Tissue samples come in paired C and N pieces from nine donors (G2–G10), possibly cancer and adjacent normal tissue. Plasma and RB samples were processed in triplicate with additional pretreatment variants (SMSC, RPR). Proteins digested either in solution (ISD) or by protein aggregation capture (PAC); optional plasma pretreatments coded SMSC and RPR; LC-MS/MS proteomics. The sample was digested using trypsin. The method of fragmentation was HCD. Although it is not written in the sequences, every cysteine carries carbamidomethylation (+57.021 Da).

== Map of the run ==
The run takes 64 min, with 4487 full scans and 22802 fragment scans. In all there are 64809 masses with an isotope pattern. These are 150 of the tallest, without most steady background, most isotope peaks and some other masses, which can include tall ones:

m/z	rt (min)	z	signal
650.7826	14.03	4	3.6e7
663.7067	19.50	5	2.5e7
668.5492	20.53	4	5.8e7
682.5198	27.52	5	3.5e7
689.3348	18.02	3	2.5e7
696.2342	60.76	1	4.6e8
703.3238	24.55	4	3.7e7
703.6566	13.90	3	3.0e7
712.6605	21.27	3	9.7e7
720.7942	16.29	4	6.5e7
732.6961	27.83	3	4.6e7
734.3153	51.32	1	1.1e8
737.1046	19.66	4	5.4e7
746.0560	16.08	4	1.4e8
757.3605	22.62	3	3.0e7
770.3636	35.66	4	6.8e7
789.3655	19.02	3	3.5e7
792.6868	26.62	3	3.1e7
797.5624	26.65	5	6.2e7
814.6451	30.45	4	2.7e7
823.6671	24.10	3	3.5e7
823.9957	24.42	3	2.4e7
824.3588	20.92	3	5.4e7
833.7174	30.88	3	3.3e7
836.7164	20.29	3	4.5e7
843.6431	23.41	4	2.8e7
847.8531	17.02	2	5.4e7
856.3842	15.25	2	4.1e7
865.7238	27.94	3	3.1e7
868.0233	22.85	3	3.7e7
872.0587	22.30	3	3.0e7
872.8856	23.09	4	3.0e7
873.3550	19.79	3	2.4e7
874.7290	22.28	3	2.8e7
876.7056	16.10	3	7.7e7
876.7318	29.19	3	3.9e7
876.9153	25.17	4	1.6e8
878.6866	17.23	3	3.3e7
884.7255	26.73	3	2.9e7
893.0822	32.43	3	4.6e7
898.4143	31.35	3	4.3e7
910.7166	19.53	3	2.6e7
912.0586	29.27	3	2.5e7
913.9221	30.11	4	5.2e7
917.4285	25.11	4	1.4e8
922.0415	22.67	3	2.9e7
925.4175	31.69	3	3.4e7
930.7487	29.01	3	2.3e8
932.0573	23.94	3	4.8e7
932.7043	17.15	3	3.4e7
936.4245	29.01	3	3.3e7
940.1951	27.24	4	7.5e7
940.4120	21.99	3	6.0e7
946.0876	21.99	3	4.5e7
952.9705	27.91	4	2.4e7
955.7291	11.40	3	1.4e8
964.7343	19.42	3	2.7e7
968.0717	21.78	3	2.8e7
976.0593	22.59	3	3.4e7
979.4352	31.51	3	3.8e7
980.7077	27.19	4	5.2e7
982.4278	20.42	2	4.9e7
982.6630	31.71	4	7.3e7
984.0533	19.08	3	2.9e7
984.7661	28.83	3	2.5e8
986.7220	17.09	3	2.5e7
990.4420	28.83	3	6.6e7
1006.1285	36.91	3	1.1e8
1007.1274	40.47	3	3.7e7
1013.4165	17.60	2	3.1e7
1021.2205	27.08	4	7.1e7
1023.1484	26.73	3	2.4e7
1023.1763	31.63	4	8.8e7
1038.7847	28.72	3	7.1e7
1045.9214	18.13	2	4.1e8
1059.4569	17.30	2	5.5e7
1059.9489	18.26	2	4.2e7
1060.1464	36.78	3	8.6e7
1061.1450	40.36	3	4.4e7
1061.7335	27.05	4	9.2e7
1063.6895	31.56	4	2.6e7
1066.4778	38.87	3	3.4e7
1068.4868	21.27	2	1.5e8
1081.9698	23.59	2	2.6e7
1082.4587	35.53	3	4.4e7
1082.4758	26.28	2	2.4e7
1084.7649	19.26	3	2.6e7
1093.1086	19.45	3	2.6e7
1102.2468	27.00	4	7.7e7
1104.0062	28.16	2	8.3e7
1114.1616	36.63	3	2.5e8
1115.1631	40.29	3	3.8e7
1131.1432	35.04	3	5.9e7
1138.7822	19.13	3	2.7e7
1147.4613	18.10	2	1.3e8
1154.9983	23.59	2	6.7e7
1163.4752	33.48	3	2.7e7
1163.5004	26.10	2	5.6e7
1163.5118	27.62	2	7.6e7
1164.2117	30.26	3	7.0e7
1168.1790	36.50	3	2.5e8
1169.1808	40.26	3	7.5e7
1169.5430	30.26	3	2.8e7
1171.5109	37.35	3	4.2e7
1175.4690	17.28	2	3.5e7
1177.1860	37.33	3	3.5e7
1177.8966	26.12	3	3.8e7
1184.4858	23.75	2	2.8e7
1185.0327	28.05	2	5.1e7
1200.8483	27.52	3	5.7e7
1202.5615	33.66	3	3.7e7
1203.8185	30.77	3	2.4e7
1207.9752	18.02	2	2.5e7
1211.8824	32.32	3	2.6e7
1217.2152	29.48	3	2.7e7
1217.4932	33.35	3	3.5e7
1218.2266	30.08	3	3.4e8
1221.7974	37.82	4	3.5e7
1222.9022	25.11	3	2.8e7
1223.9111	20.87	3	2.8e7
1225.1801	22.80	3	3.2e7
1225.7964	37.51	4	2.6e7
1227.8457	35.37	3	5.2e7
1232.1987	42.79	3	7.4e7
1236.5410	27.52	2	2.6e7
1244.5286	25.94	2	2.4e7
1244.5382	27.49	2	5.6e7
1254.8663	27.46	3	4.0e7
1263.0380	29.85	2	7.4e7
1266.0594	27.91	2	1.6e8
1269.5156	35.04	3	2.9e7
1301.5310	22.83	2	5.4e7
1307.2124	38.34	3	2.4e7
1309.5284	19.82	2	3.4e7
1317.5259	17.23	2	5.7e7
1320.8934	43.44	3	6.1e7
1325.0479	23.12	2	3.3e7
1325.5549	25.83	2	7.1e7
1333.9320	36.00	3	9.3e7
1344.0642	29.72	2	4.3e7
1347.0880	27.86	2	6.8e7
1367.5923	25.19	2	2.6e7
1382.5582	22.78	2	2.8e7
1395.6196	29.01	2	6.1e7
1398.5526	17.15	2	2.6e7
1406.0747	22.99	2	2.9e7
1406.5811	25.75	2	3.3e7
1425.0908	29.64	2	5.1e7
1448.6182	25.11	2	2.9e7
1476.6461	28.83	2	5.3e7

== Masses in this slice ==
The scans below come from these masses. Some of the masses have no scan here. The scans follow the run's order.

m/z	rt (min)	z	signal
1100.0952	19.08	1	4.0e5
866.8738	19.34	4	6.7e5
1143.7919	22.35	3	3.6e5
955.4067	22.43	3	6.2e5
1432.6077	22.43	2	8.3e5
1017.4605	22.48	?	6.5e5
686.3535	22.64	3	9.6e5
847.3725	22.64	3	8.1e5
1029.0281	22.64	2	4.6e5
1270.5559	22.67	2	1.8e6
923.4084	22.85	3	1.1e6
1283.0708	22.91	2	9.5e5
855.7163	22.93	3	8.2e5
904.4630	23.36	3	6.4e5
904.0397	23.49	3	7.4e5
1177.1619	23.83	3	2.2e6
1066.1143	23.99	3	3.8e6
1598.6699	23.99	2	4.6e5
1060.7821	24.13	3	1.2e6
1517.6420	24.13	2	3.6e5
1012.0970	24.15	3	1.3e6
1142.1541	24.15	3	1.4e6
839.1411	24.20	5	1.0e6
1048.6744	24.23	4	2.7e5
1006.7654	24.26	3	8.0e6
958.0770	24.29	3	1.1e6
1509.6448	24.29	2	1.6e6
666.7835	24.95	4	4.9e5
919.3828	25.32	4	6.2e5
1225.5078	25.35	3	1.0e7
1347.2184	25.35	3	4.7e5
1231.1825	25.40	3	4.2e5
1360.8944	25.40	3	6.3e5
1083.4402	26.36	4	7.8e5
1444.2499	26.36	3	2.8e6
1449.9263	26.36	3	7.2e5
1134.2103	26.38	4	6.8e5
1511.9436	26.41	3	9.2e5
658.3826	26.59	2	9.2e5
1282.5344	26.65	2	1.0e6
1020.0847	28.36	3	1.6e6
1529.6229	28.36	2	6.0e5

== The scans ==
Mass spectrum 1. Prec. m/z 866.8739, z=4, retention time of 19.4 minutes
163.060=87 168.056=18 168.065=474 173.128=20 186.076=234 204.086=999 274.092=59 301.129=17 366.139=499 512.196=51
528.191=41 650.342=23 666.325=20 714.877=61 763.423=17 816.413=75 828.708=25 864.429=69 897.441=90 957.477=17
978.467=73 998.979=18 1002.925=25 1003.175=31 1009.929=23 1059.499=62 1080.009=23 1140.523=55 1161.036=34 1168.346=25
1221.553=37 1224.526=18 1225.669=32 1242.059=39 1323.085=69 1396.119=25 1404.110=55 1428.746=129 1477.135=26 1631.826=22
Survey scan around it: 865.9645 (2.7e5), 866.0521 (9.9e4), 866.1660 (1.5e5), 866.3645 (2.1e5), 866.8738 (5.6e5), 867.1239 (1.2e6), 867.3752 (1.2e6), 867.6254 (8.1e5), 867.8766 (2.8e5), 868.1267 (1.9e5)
Peptide call: YHVLHINTTK, glycosylated (about 2239 Da of glycan, composition uncertain)
Chance of being right: 0.90
Runners-up: none
Identified fragments: b2 at 301.129, b5 at 650.342, b6 at 763.423, HexNAc-2H2O at 168.065, HexNAc-H2O at 186.076, HexNAc at 204.086, HexHexNAc at 366.139, HexHexNAcFuc at 512.196, Hex2HexNAc at 528.191, Y1²⁺ at 714.877, Y2²⁺ at 816.413, Y3²⁺ at 897.441, Y4²⁺ at 978.467, Y5²⁺ at 1059.499, Y0 at 1225.669, Y1 at 1428.746, Y2 at 1631.826

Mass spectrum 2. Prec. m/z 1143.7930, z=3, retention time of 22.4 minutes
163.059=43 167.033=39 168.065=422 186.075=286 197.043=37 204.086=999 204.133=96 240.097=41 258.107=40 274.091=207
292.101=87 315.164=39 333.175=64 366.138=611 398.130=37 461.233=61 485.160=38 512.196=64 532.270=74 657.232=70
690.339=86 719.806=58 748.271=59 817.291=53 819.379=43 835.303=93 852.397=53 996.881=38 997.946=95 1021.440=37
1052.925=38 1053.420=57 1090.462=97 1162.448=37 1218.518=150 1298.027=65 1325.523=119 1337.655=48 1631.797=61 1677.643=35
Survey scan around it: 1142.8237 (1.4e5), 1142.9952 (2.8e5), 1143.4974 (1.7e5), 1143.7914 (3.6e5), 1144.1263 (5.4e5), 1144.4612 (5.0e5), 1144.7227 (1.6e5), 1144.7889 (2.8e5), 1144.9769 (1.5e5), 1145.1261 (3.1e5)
Peptide call: none found

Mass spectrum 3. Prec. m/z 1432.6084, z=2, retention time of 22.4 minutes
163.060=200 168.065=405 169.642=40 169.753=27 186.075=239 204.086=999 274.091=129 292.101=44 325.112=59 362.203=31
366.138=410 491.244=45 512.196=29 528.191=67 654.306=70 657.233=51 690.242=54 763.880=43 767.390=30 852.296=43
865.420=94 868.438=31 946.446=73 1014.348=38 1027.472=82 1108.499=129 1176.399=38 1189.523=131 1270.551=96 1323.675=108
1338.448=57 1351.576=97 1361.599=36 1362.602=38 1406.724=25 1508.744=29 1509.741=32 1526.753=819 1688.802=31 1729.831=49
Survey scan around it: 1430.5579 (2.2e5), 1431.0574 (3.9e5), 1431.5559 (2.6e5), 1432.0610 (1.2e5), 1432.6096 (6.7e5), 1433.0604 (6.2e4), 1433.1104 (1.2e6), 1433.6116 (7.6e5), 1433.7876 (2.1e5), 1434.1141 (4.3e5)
Peptide call: IVNETLYENTK plus an N-glycan near 1541 Da; its composition is open
Chance of being right: 0.90
Runners-up: none
Identified fragments: y3 at 362.203, y4 at 491.244, y5 at 654.306, y6 at 767.390, y7 at 868.438, HexNAc-2H2O at 168.065, HexNAc-H2O at 186.075, HexNAc at 204.086, HexHexNAc at 366.138, Hex2HexNAc at 528.191, Y1²⁺ at 763.880, Y2²⁺ at 865.420, Y3²⁺ at 946.446, Y4²⁺ at 1027.472, Y5²⁺ at 1108.499, Y0 at 1323.675, Y1 at 1526.753, Y2 at 1729.831

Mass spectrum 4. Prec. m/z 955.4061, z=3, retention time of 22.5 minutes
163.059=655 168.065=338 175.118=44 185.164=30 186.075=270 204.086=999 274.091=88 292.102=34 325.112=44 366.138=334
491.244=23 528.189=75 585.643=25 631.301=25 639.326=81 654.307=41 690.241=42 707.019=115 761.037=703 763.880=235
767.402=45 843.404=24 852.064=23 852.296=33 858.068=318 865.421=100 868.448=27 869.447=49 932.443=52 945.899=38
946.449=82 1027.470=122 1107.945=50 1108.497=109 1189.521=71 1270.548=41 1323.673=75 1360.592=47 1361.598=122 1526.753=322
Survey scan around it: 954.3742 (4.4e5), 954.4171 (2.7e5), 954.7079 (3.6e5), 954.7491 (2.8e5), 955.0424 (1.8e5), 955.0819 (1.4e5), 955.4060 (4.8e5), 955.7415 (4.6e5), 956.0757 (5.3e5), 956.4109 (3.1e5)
Peptide call: IVNETLYENTK with an N-glycan of about 1541 Da, composition not settled
Chance of being right: 0.90
Runners-up: none
Identified fragments: y4 at 491.244, y5 at 654.307, y6 at 767.402, y7 at 868.448, a2 at 185.164, HexNAc-2H2O at 168.065, HexNAc-H2O at 186.075, HexNAc at 204.086, HexHexNAc at 366.138, Hex2HexNAc at 528.189, Y3³⁺ at 631.301, Y1²⁺ at 763.880, Y2²⁺ at 865.421, Y3²⁺ at 946.449, Y4²⁺ at 1027.470, Y5²⁺ at 1108.497, Y0 at 1323.673, Y1 at 1526.753

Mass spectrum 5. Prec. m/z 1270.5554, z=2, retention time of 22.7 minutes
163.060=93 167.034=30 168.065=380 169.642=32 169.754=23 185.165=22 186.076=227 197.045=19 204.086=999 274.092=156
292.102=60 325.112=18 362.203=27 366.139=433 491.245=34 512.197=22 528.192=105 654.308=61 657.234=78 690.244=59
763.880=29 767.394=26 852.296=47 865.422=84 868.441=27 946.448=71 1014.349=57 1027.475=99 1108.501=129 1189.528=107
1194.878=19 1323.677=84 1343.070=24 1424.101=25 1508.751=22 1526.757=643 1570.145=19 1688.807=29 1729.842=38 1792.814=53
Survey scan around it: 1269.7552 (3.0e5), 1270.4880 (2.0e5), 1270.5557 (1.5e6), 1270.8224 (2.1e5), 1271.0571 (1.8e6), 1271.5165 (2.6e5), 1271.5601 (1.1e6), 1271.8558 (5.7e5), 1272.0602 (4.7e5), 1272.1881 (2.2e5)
Peptide call: IVNETLYENTK with an N-glycan of about 1216 Da, composition not settled
Chance of being right: 0.90
Runners-up: none
Identified fragments: y3 at 362.203, y4 at 491.245, y5 at 654.308, y6 at 767.394, y7 at 868.441, a2 at 185.165, HexNAc-2H2O at 168.065, HexNAc-H2O at 186.076, HexNAc at 204.086, HexHexNAc at 366.139, Hex2HexNAc at 528.192, Y1²⁺ at 763.880, Y2²⁺ at 865.422, Y3²⁺ at 946.448, Y4²⁺ at 1027.475, Y5²⁺ at 1108.501, Y0 at 1323.677, Y1 at 1526.757, Y2 at 1729.842

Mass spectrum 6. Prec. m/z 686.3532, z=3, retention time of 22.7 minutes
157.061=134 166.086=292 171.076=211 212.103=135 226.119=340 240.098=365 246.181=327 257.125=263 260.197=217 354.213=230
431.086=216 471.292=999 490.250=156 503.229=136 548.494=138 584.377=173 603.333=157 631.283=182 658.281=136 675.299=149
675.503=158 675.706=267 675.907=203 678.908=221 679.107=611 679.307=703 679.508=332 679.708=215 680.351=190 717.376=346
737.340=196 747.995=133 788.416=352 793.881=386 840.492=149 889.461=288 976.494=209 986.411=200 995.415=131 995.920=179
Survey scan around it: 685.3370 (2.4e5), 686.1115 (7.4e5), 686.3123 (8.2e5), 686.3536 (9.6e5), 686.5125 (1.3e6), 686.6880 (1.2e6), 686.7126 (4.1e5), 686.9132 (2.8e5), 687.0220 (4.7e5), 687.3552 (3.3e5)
Peptide call: VM(ox)QQQQQTTQQQLPQKV
Chance of being right: 0.90
Runners-up: none
Identified fragments: y2 at 246.181, y4 at 471.292, y5 at 584.377, y7 at 840.492, b4 at 503.229, b5 at 631.283, p-H2O³⁺ at 680.351, internal-PQK at 354.213

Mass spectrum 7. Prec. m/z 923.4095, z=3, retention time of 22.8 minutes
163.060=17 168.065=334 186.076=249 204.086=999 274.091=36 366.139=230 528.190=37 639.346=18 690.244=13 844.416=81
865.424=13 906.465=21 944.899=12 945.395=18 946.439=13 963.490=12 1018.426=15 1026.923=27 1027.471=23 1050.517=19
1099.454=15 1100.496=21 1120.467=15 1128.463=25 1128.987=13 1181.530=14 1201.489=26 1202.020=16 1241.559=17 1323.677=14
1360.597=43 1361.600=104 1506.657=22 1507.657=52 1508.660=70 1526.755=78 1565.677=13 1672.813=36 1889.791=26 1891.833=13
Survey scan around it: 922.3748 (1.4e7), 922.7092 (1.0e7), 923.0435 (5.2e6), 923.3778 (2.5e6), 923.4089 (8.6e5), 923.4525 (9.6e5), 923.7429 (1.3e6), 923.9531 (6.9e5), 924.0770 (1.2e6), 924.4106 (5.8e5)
Peptide call: unknown

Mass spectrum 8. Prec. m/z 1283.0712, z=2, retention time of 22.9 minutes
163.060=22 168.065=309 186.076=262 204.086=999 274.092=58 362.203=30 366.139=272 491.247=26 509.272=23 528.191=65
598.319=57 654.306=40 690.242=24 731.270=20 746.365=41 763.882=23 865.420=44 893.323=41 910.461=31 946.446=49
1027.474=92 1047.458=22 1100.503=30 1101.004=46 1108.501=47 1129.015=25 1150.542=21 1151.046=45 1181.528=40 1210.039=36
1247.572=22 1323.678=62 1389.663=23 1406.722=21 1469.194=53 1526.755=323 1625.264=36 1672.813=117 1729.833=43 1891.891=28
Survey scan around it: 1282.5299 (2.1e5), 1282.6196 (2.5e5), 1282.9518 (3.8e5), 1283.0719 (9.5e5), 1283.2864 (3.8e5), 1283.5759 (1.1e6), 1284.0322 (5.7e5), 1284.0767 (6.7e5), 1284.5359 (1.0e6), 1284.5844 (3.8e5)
Peptide call: IVNETLYENTK with an N-glycan of about 1241 Da, composition not settled
Chance of being right: 0.90
Runners-up: none
Identified fragments: y3 at 362.203, y4 at 491.247, y5 at 654.306, HexNAc-2H2O at 168.065, HexNAc-H2O at 186.076, HexNAc at 204.086, HexHexNAc at 366.139, Hex2HexNAc at 528.191, Y1²⁺ at 763.882, Y2²⁺ at 865.420, Y3²⁺ at 946.446, Y4²⁺ at 1027.474, Y5²⁺ at 1108.501, Y0 at 1323.678, Y1 at 1526.755, Y1+Fuc at 1672.813, Y2 at 1729.833, Y3 at 1891.891

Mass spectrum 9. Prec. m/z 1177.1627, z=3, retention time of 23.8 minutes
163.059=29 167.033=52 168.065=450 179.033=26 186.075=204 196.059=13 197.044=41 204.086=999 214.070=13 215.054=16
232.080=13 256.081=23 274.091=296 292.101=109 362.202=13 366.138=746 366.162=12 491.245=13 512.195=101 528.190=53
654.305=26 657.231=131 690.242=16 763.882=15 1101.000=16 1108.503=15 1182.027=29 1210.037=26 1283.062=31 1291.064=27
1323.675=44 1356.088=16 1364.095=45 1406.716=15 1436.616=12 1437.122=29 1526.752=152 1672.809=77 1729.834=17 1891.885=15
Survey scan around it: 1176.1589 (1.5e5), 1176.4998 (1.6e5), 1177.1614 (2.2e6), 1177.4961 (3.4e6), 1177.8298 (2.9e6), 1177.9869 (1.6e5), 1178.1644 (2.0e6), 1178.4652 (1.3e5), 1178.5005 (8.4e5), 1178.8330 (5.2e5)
Peptide call: IVNETLYENTK with an N-glycan of about 2206 Da, composition not settled
Chance of being right: 0.90
Runners-up: none
Identified fragments: y3 at 362.202, y4 at 491.245, y5 at 654.305, HexNAc-2H2O at 168.065, HexNAc-H2O at 186.075, HexNAc at 204.086, NeuAc-H2O at 274.091, NeuAc at 292.101, HexHexNAc at 366.138, HexHexNAcFuc at 512.195, Hex2HexNAc at 528.190, HexHexNAcNeuAc at 657.231, Y1²⁺ at 763.882, Y5²⁺ at 1108.503, Y0 at 1323.675, Y1 at 1526.752, Y1+Fuc at 1672.809, Y2 at 1729.834, Y3 at 1891.885

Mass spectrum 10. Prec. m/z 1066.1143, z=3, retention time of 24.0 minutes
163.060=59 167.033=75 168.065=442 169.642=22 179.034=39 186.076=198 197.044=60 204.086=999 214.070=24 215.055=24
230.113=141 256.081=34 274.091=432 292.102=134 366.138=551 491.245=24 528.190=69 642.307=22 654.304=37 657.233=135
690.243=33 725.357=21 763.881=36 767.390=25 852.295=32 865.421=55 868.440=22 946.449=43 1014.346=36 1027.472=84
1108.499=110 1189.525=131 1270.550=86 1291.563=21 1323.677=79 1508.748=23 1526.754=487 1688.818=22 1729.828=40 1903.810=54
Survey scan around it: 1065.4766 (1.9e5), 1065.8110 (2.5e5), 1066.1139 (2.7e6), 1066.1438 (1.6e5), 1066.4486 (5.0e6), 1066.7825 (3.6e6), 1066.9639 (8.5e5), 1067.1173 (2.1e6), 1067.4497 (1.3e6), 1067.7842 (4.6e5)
Peptide call: IVN(HexNAc3Hex6NeuAc1)ETLYENTK
Chance of being right: 0.90
Runners-up: none
Identified fragments: y4 at 491.245, y5 at 654.304, y6 at 767.390, y7 at 868.440, HexNAc-2H2O at 168.065, HexNAc-H2O at 186.076, HexNAc at 204.086, NeuAc-H2O at 274.091, NeuAc at 292.102, HexHexNAc at 366.138, Hex2HexNAc at 528.190, HexHexNAcNeuAc at 657.233, Y1²⁺ at 763.881, Y2²⁺ at 865.421, Y3²⁺ at 946.449, Y4²⁺ at 1027.472, Y5²⁺ at 1108.499, Y0 at 1323.677, Y1 at 1526.754, Y2 at 1729.828

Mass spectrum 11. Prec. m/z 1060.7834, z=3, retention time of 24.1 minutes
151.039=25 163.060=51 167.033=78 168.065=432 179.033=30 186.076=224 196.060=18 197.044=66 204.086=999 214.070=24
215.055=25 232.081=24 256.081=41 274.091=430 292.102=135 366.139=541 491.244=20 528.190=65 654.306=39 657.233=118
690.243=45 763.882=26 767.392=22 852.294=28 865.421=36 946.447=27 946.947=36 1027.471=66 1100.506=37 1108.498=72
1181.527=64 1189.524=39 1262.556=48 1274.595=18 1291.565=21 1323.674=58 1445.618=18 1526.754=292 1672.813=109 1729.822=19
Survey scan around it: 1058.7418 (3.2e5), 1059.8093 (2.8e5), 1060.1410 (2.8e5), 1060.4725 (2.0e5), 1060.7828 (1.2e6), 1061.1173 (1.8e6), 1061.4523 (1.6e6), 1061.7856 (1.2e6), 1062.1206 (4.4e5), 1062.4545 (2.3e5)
Peptide call: IVN(HexNAc3Hex5Fuc1NeuAc1)ETLYENTK
Chance of being right: 0.90
Runners-up: none
Identified fragments: y4 at 491.244, y5 at 654.306, y6 at 767.392, HexNAc-2H2O at 168.065, HexNAc-H2O at 186.076, HexNAc at 204.086, NeuAc-H2O at 274.091, NeuAc at 292.102, HexHexNAc at 366.139, Hex2HexNAc at 528.190, HexHexNAcNeuAc at 657.233, Y1²⁺ at 763.882, Y2²⁺ at 865.421, Y3²⁺ at 946.447, Y4²⁺ at 1027.471, Y5²⁺ at 1108.498, Y0 at 1323.674, Y1 at 1526.754, Y1+Fuc at 1672.813, Y2 at 1729.822, Y3²⁺ iso1 at 946.947

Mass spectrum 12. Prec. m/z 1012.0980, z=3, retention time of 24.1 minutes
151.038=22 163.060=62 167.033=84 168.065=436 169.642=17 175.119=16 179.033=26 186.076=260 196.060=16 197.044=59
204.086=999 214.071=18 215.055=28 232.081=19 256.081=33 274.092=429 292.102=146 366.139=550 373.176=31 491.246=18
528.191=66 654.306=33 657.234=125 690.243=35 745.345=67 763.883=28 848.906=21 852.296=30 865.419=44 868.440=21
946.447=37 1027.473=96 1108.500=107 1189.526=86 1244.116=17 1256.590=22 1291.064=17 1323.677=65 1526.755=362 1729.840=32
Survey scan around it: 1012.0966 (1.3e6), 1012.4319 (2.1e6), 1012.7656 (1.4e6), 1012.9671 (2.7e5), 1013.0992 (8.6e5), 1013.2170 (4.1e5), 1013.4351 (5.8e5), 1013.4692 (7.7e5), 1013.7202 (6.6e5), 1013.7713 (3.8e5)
Peptide call: IVNETLYENTK, glycosylated (about 1711 Da of glycan, composition uncertain)
Chance of being right: 0.90
Runners-up: none
Identified fragments: y4 at 491.246, y5 at 654.306, y7 at 868.440, HexNAc-2H2O at 168.065, HexNAc-H2O at 186.076, HexNAc at 204.086, NeuAc-H2O at 274.092, NeuAc at 292.102, HexHexNAc at 366.139, Hex2HexNAc at 528.191, HexHexNAcNeuAc at 657.234, Y1²⁺ at 763.883, Y2²⁺ at 865.419, Y3²⁺ at 946.447, Y4²⁺ at 1027.473, Y5²⁺ at 1108.500, Y0 at 1323.677, Y1 at 1526.755, Y2 at 1729.840

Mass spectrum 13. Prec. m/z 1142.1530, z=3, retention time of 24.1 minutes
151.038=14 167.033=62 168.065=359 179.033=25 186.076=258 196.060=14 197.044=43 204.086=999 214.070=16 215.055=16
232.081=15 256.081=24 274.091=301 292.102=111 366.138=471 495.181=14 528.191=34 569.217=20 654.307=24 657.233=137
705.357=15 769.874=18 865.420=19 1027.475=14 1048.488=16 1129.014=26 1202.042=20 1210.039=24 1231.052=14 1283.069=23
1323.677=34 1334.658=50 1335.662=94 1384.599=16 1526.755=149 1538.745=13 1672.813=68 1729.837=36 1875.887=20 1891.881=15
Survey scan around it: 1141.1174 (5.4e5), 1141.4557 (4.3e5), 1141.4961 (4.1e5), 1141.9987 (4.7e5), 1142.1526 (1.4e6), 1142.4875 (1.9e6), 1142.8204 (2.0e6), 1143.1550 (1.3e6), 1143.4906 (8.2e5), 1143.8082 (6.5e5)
Peptide call: no peptide assigned

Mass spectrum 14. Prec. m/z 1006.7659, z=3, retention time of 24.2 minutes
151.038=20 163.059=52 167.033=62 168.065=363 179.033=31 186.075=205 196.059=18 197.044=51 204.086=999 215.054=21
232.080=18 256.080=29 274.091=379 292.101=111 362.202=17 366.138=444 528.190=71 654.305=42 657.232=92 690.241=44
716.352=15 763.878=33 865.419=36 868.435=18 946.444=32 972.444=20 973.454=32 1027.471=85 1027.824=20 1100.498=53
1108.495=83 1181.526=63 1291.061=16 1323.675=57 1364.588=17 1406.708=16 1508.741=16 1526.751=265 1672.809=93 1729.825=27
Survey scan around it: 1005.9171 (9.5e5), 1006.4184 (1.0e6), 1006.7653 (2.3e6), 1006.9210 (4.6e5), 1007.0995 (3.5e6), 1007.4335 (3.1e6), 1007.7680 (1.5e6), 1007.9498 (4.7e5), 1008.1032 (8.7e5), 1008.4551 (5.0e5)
Peptide call: IVN(HexNAc3Hex4Fuc1NeuAc1)ETLYENTK
Chance of being right: 0.90
Runners-up: none
Identified fragments: y3 at 362.202, y5 at 654.305, y7 at 868.435, HexNAc-2H2O at 168.065, HexNAc-H2O at 186.075, HexNAc at 204.086, NeuAc-H2O at 274.091, NeuAc at 292.101, HexHexNAc at 366.138, Hex2HexNAc at 528.190, HexHexNAcNeuAc at 657.232, Y1²⁺ at 763.878, Y2²⁺ at 865.419, Y3²⁺ at 946.444, Y4²⁺ at 1027.471, Y5²⁺ at 1108.495, Y0 at 1323.675, Y1 at 1526.751, Y1+Fuc at 1672.809, Y2 at 1729.825

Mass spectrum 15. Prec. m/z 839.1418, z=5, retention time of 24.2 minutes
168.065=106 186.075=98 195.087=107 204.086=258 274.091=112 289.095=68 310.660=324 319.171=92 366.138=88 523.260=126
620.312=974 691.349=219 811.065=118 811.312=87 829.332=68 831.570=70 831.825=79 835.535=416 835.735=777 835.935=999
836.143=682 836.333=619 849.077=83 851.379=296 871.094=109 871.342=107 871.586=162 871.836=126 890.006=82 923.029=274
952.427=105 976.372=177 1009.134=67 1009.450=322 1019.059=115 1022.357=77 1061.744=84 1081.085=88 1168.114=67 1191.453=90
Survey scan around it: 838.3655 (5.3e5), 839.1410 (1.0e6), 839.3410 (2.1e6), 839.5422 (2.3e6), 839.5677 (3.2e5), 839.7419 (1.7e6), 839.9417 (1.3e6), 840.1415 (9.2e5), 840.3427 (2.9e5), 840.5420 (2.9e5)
Peptide call: HGEQCQEDCGCVHGLCDNRPGSGGVCQQGTCAPGFSGR
Chance of being right: 0.90
Runners-up: none
Identified fragments: y3 at 319.171, y5 at 523.260, y6 at 620.312, y6²⁺ at 310.660, y7 at 691.349, y8 at 851.379, y9 at 952.427, y10 at 1009.450, b2 at 195.087, b24³⁺ at 890.006, b25³⁺ at 923.029, b26³⁺ at 976.372, b27³⁺ at 1019.059, b28³⁺ at 1061.744, b32³⁺ at 1191.453, p-H2O⁵⁺ at 835.535, p-NH3⁵⁺ at 835.735, internal-QC at 289.095, p-NH3⁵⁺ iso1 at 835.935, p-NH3⁵⁺ iso2 at 836.143

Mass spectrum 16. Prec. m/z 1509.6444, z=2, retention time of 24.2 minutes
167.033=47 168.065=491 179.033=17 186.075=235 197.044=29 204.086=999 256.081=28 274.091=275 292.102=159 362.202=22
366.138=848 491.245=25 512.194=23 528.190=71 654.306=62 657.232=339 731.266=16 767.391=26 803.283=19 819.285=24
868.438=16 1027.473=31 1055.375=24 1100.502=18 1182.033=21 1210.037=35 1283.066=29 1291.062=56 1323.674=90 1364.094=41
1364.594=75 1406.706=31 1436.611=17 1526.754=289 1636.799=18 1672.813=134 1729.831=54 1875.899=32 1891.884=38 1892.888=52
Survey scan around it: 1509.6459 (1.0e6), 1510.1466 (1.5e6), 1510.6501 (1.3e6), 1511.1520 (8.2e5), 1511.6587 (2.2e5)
Peptide call: IVN(HexNAc3Hex4Fuc1NeuAc1)ETLYENTK
Chance of being right: 0.90
Runners-up: none
Identified fragments: y3 at 362.202, y4 at 491.245, y5 at 654.306, y6 at 767.391, y7 at 868.438, HexNAc-2H2O at 168.065, HexNAc-H2O at 186.075, HexNAc at 204.086, NeuAc-H2O at 274.091, NeuAc at 292.102, HexHexNAc at 366.138, HexHexNAcFuc at 512.194, Hex2HexNAc at 528.190, HexHexNAcNeuAc at 657.232, Y4²⁺ at 1027.473, Y0 at 1323.674, Y1 at 1526.754, Y1+Fuc at 1672.813, Y2 at 1729.831, Y2+Fuc at 1875.899, Y3 at 1891.884, Y3 iso1 at 1892.888

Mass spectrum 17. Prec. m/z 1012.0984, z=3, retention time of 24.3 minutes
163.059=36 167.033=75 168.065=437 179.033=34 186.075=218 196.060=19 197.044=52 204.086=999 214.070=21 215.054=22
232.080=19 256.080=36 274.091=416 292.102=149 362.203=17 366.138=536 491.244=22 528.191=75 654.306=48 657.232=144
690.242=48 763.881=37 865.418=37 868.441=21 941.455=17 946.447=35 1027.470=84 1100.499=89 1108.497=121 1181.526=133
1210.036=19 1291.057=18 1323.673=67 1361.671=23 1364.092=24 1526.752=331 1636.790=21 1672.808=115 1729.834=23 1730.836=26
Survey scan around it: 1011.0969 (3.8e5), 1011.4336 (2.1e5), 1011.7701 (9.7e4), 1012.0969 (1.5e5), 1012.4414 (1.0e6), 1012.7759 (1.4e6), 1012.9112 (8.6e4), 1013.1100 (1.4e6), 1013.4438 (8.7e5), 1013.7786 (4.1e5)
Peptide call: IVNETLYENTK carrying about 1711 Da of N-glycan of unsettled composition
Chance of being right: 0.90
Runners-up: none
Identified fragments: y3 at 362.203, y4 at 491.244, y5 at 654.306, y7 at 868.441, HexNAc-2H2O at 168.065, HexNAc-H2O at 186.075, HexNAc at 204.086, NeuAc-H2O at 274.091, NeuAc at 292.102, HexHexNAc at 366.138, Hex2HexNAc at 528.191, HexHexNAcNeuAc at 657.232, Y1²⁺ at 763.881, Y2²⁺ at 865.418, Y3²⁺ at 946.447, Y4²⁺ at 1027.470, Y5²⁺ at 1108.497, Y0 at 1323.673, Y1 at 1526.752, Y2 at 1729.834, Y2 iso1 at 1730.836

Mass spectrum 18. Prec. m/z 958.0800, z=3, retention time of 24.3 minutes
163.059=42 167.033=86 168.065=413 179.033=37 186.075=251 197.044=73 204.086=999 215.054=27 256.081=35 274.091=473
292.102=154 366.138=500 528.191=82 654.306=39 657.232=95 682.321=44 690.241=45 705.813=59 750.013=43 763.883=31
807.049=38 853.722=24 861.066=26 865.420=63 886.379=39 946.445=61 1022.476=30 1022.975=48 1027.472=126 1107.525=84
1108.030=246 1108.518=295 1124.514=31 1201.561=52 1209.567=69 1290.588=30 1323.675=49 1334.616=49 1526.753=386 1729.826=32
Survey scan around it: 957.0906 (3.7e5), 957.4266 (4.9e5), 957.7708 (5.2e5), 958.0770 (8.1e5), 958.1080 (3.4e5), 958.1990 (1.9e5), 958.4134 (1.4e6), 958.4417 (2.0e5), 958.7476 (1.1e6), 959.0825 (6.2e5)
Peptide call: unknown

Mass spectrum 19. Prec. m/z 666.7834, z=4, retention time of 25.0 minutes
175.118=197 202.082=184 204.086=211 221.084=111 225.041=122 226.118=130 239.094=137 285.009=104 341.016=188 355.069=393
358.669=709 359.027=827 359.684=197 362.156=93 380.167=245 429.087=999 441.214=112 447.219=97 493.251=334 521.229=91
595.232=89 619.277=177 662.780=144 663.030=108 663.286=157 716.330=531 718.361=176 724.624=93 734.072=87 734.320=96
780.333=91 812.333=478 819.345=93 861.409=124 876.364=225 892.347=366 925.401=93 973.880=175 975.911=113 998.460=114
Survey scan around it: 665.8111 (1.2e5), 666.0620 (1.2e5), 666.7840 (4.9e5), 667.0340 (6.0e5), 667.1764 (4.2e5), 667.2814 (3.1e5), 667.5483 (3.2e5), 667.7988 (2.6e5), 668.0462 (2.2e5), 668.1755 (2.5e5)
Peptide call: NQHIPQYCGSCWAHASTSAM(ox)ADR
Chance of being right: 0.90
Runners-up: none
Identified fragments: y1 at 175.118, y9 at 925.401, y15²⁺ at 812.333, y16²⁺ at 892.347, y16³⁺ at 595.232, y17²⁺ at 973.880, y19³⁺ at 724.624, b3 at 380.167, b4 at 493.251, b6 at 718.361, b6²⁺ at 359.684, b7²⁺ at 441.214, b8²⁺ at 521.229, y9-CH4SO at 861.409, y10-CH4SO at 998.460, y15-CH4SO²⁺ at 780.333, b3-H2O at 362.156

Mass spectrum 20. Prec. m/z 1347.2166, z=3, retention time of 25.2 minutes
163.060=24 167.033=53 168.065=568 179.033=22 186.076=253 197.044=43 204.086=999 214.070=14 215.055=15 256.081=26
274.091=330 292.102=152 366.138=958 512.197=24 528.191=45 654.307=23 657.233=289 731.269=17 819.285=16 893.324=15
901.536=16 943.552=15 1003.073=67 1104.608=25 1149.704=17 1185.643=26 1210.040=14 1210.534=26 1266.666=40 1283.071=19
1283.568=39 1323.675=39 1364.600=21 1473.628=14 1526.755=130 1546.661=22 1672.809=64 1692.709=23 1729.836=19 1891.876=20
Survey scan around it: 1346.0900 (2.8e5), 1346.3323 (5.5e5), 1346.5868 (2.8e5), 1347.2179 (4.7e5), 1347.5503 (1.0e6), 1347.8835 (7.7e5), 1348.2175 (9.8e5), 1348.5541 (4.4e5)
Peptide call: none found

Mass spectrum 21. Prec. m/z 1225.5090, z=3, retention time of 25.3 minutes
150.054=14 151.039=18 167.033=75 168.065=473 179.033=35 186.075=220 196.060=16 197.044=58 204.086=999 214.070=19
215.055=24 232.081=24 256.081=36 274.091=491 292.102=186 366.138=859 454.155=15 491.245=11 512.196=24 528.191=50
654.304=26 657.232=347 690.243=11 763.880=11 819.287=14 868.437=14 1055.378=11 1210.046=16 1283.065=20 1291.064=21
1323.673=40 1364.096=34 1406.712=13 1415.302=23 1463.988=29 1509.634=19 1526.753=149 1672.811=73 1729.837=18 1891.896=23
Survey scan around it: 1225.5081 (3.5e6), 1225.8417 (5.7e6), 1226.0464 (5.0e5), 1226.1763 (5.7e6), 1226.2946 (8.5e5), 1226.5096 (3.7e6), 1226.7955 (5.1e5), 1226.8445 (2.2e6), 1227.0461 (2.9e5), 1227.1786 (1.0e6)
Peptide call: IVN(HexNAc4Hex5Fuc1NeuAc2)ETLYENTK
Chance of being right: 0.90
Runners-up: none
Identified fragments: y4 at 491.245, y5 at 654.304, y7 at 868.437, HexNAc-2H2O at 168.065, HexNAc-H2O at 186.075, HexNAc at 204.086, NeuAc-H2O at 274.091, NeuAc at 292.102, HexHexNAc at 366.138, HexHexNAcFuc at 512.196, Hex2HexNAc at 528.191, HexHexNAcNeuAc at 657.232, Y1²⁺ at 763.880, Y0 at 1323.673, Y1 at 1526.753, Y1+Fuc at 1672.811, Y2 at 1729.837, Y3 at 1891.896

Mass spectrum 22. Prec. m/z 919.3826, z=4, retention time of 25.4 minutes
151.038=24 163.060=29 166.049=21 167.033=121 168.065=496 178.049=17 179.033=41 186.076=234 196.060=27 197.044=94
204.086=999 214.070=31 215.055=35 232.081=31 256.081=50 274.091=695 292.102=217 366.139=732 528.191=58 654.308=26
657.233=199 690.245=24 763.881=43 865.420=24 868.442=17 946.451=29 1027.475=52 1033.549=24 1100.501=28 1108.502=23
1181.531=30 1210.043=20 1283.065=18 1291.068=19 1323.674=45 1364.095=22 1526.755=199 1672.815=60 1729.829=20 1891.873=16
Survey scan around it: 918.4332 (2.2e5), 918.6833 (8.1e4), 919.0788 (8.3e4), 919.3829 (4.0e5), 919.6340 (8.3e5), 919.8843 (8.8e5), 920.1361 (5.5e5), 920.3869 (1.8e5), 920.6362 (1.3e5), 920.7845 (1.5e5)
Peptide call: IVN(HexNAc4Hex5Fuc1NeuAc2)ETLYENTK
Chance of being right: 0.90
Runners-up: none
Identified fragments: y5 at 654.308, y7 at 868.442, HexNAc-2H2O at 168.065, HexNAc-H2O at 186.076, HexNAc at 204.086, NeuAc-H2O at 274.091, NeuAc at 292.102, HexHexNAc at 366.139, Hex2HexNAc at 528.191, HexHexNAcNeuAc at 657.233, Y1²⁺ at 763.881, Y2²⁺ at 865.420, Y3²⁺ at 946.451, Y4²⁺ at 1027.475, Y5²⁺ at 1108.502, Y0 at 1323.674, Y1 at 1526.755, Y1+Fuc at 1672.815, Y2 at 1729.829, Y3 at 1891.873

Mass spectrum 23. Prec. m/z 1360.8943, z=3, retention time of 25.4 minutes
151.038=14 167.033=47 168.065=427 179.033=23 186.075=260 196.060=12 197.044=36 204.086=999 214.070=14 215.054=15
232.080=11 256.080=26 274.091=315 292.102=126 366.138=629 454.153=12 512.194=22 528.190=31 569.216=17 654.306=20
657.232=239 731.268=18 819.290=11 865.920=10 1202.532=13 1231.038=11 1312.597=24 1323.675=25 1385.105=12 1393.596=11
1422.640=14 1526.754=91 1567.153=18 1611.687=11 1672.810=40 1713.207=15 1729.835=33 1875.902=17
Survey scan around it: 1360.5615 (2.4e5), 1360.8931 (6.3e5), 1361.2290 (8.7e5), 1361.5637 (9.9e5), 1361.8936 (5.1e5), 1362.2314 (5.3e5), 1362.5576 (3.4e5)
Peptide call: unassigned

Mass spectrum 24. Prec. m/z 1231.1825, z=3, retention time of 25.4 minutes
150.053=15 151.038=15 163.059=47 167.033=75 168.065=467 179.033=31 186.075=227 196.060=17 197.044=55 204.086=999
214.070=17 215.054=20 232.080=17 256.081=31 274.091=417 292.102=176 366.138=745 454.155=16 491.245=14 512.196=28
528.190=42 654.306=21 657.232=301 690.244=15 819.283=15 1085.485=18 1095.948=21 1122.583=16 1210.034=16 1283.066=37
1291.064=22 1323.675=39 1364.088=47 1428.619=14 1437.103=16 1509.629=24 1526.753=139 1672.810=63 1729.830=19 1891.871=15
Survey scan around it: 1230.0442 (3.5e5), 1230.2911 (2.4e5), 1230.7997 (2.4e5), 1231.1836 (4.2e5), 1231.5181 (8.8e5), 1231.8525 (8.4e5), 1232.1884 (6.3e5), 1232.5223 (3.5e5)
Peptide call: IVNETLYENTK, glycosylated (about 2368 Da of glycan, composition uncertain)
Chance of being right: 0.90
Runners-up: none
Identified fragments: y4 at 491.245, y5 at 654.306, HexNAc-2H2O at 168.065, HexNAc-H2O at 186.075, HexNAc at 204.086, NeuAc-H2O at 274.091, NeuAc at 292.102, HexHexNAc at 366.138, HexHexNAcFuc at 512.196, Hex2HexNAc at 528.190, HexHexNAcNeuAc at 657.232, Y0 at 1323.675, Y1 at 1526.753, Y1+Fuc at 1672.810, Y2 at 1729.830, Y3 at 1891.871

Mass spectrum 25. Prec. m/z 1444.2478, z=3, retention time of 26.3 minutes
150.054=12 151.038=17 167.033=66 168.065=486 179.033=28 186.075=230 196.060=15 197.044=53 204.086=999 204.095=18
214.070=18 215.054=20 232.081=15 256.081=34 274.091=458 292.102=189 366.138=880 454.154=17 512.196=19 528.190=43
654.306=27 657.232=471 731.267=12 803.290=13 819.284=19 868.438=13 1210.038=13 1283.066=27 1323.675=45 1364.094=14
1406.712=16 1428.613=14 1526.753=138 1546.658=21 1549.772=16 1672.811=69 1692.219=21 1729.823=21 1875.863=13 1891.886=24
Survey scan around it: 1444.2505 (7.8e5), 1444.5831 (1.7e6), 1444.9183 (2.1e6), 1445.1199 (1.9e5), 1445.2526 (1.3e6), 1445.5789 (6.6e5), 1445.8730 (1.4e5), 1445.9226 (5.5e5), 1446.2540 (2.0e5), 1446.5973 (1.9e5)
Peptide call: IVN(HexNAc5Hex6Fuc1NeuAc3)ETLYENTK
Chance of being right: 0.90
Runners-up: none
Identified fragments: y5 at 654.306, y7 at 868.438, HexNAc-2H2O at 168.065, HexNAc-H2O at 186.075, HexNAc at 204.086, NeuAc-H2O at 274.091, NeuAc at 292.102, HexHexNAc at 366.138, HexHexNAcFuc at 512.196, Hex2HexNAc at 528.190, HexHexNAcNeuAc at 657.232, Y0 at 1323.675, Y1 at 1526.753, Y1+Fuc at 1672.811, Y2 at 1729.823, Y2+Fuc at 1875.863, Y3 at 1891.886

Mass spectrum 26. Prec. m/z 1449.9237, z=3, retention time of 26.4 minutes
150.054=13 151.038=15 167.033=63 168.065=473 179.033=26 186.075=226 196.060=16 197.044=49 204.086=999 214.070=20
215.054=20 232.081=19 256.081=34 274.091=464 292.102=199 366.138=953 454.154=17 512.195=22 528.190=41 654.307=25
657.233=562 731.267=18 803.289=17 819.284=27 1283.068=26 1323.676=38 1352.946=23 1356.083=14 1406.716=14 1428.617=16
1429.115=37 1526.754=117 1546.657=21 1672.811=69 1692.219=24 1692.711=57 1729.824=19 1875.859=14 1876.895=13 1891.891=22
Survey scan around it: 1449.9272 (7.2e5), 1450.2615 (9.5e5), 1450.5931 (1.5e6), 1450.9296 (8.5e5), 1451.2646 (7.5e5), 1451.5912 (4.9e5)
Peptide call: unidentified

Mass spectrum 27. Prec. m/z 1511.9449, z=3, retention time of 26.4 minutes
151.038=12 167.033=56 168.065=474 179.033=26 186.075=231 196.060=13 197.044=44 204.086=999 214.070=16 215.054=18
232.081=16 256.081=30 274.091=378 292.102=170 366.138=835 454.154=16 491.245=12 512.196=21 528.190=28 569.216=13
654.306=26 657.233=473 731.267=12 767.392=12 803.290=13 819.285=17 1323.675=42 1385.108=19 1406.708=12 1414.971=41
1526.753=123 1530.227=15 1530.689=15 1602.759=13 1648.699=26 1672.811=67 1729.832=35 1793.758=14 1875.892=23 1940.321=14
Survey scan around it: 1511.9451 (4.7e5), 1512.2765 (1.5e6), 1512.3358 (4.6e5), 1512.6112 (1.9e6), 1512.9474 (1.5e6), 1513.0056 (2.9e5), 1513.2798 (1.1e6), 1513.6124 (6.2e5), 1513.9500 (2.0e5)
Peptide call: IVN(HexNAc6Hex6Fuc1NeuAc3)ETLYENTK
Chance of being right: 0.90
Runners-up: none
Identified fragments: y4 at 491.245, y5 at 654.306, y6 at 767.392, HexNAc-2H2O at 168.065, HexNAc-H2O at 186.075, HexNAc at 204.086, NeuAc-H2O at 274.091, NeuAc at 292.102, HexHexNAc at 366.138, HexHexNAcFuc at 512.196, Hex2HexNAc at 528.190, HexHexNAcNeuAc at 657.233, Y0 at 1323.675, Y1 at 1526.753, Y1+Fuc at 1672.811, Y2 at 1729.832, Y2+Fuc at 1875.892

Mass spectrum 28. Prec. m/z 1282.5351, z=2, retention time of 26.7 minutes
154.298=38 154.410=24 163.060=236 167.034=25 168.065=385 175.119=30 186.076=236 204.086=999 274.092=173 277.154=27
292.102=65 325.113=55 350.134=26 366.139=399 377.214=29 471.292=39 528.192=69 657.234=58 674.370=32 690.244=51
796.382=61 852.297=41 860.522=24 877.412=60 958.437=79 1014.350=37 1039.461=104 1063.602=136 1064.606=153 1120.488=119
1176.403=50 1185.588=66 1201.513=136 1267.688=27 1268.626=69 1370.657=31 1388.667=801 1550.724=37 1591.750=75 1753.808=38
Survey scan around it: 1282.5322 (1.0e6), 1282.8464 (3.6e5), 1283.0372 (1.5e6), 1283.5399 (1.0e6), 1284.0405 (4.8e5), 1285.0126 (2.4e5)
Peptide call: GEYFVNVTTR with an N-glycan of about 1378 Da, composition not settled
Chance of being right: 0.90
Runners-up: none
Identified fragments: y1 at 175.119, y3 at 377.214, b3 at 350.134, HexNAc-2H2O at 168.065, HexNAc-H2O at 186.076, HexNAc at 204.086, HexHexNAc at 366.139, Hex2HexNAc at 528.192, Y2²⁺ at 796.382, Y3²⁺ at 877.412, Y4²⁺ at 958.437, Y5²⁺ at 1039.461, Y0 at 1185.588, Y1 at 1388.667, Y2 at 1591.750, Y3 at 1753.808

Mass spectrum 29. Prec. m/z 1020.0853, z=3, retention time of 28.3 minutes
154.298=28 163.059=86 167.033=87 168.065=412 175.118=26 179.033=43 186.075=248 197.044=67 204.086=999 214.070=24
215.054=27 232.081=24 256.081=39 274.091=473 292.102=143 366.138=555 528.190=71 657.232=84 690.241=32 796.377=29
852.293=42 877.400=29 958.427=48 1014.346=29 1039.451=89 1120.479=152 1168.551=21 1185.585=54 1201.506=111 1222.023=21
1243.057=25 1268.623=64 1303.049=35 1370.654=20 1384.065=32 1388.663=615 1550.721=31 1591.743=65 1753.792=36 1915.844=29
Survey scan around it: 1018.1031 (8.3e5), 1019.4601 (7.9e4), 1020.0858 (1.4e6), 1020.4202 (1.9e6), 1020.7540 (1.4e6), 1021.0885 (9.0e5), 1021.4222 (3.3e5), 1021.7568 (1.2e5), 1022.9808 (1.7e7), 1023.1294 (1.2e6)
Peptide call: no reliable match

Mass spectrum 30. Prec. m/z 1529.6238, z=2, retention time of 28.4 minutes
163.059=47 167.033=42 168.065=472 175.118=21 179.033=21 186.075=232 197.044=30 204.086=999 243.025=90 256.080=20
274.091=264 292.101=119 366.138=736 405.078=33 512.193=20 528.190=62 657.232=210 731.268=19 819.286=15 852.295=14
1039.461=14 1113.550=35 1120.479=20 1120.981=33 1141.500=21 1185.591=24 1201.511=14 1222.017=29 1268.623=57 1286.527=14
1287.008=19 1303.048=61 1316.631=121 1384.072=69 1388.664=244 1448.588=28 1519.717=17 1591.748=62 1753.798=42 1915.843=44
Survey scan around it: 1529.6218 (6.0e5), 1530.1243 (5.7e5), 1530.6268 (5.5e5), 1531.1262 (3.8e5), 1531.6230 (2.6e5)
Peptide call: unassigned

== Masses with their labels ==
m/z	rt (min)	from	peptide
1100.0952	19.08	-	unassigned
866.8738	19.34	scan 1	YHVLHINTTK with an N-glycan of about 2239 Da, composition not settled
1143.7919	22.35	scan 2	unassigned
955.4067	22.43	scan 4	IVNETLYENTK plus an N-glycan near 1541 Da; its composition is open
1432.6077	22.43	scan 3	IVNETLYENTK carrying about 1541 Da of N-glycan of unsettled composition
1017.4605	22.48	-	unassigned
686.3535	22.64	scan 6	VM(ox)QQQQQTTQQQLPQKV
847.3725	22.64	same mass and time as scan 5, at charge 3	IVNETLYENTK, glycosylated (about 1216 Da of glycan, composition uncertain)
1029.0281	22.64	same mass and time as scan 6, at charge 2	VM(ox)QQQQQTTQQQLPQKV
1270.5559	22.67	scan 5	IVNETLYENTK plus an N-glycan near 1216 Da; its composition is open
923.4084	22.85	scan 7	unassigned
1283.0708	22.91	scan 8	IVNETLYENTK, glycosylated (about 1241 Da of glycan, composition uncertain)
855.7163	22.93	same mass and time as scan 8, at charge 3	IVNETLYENTK carrying about 1241 Da of N-glycan of unsettled composition
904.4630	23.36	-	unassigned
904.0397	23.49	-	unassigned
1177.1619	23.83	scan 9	IVNETLYENTK with an N-glycan of about 2206 Da, composition not settled
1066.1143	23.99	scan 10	IVN(HexNAc3Hex6NeuAc1)ETLYENTK
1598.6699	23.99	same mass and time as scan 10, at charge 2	IVN(HexNAc3Hex6NeuAc1)ETLYENTK
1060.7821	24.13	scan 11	IVN(HexNAc3Hex5Fuc1NeuAc1)ETLYENTK
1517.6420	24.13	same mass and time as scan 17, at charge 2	IVNETLYENTK carrying about 1711 Da of N-glycan of unsettled composition
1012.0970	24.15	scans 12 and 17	IVNETLYENTK carrying about 1711 Da of N-glycan of unsettled composition
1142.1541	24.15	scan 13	unassigned
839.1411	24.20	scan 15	HGEQCQEDCGCVHGLCDNRPGSGGVCQQGTCAPGFSGR
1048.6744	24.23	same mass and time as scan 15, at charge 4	HGEQCQEDCGCVHGLCDNRPGSGGVCQQGTCAPGFSGR
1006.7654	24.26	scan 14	IVN(HexNAc3Hex4Fuc1NeuAc1)ETLYENTK
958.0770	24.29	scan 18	unassigned
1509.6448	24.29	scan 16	IVN(HexNAc3Hex4Fuc1NeuAc1)ETLYENTK
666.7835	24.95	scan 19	NQHIPQYCGSCWAHASTSAM(ox)ADR
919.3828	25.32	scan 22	IVN(HexNAc4Hex5Fuc1NeuAc2)ETLYENTK
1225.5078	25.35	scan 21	IVN(HexNAc4Hex5Fuc1NeuAc2)ETLYENTK
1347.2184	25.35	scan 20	unassigned
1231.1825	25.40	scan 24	IVNETLYENTK with an N-glycan of about 2368 Da, composition not settled
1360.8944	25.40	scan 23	unassigned
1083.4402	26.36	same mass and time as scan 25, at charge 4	IVN(HexNAc5Hex6Fuc1NeuAc3)ETLYENTK
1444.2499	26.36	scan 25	IVN(HexNAc5Hex6Fuc1NeuAc3)ETLYENTK
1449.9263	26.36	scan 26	unassigned
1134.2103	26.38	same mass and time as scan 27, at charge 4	IVN(HexNAc6Hex6Fuc1NeuAc3)ETLYENTK
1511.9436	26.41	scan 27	IVN(HexNAc6Hex6Fuc1NeuAc3)ETLYENTK
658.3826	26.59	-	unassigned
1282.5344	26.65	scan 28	GEYFVNVTTR carrying about 1378 Da of N-glycan of unsettled composition
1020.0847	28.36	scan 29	unassigned
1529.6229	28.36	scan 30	unassigned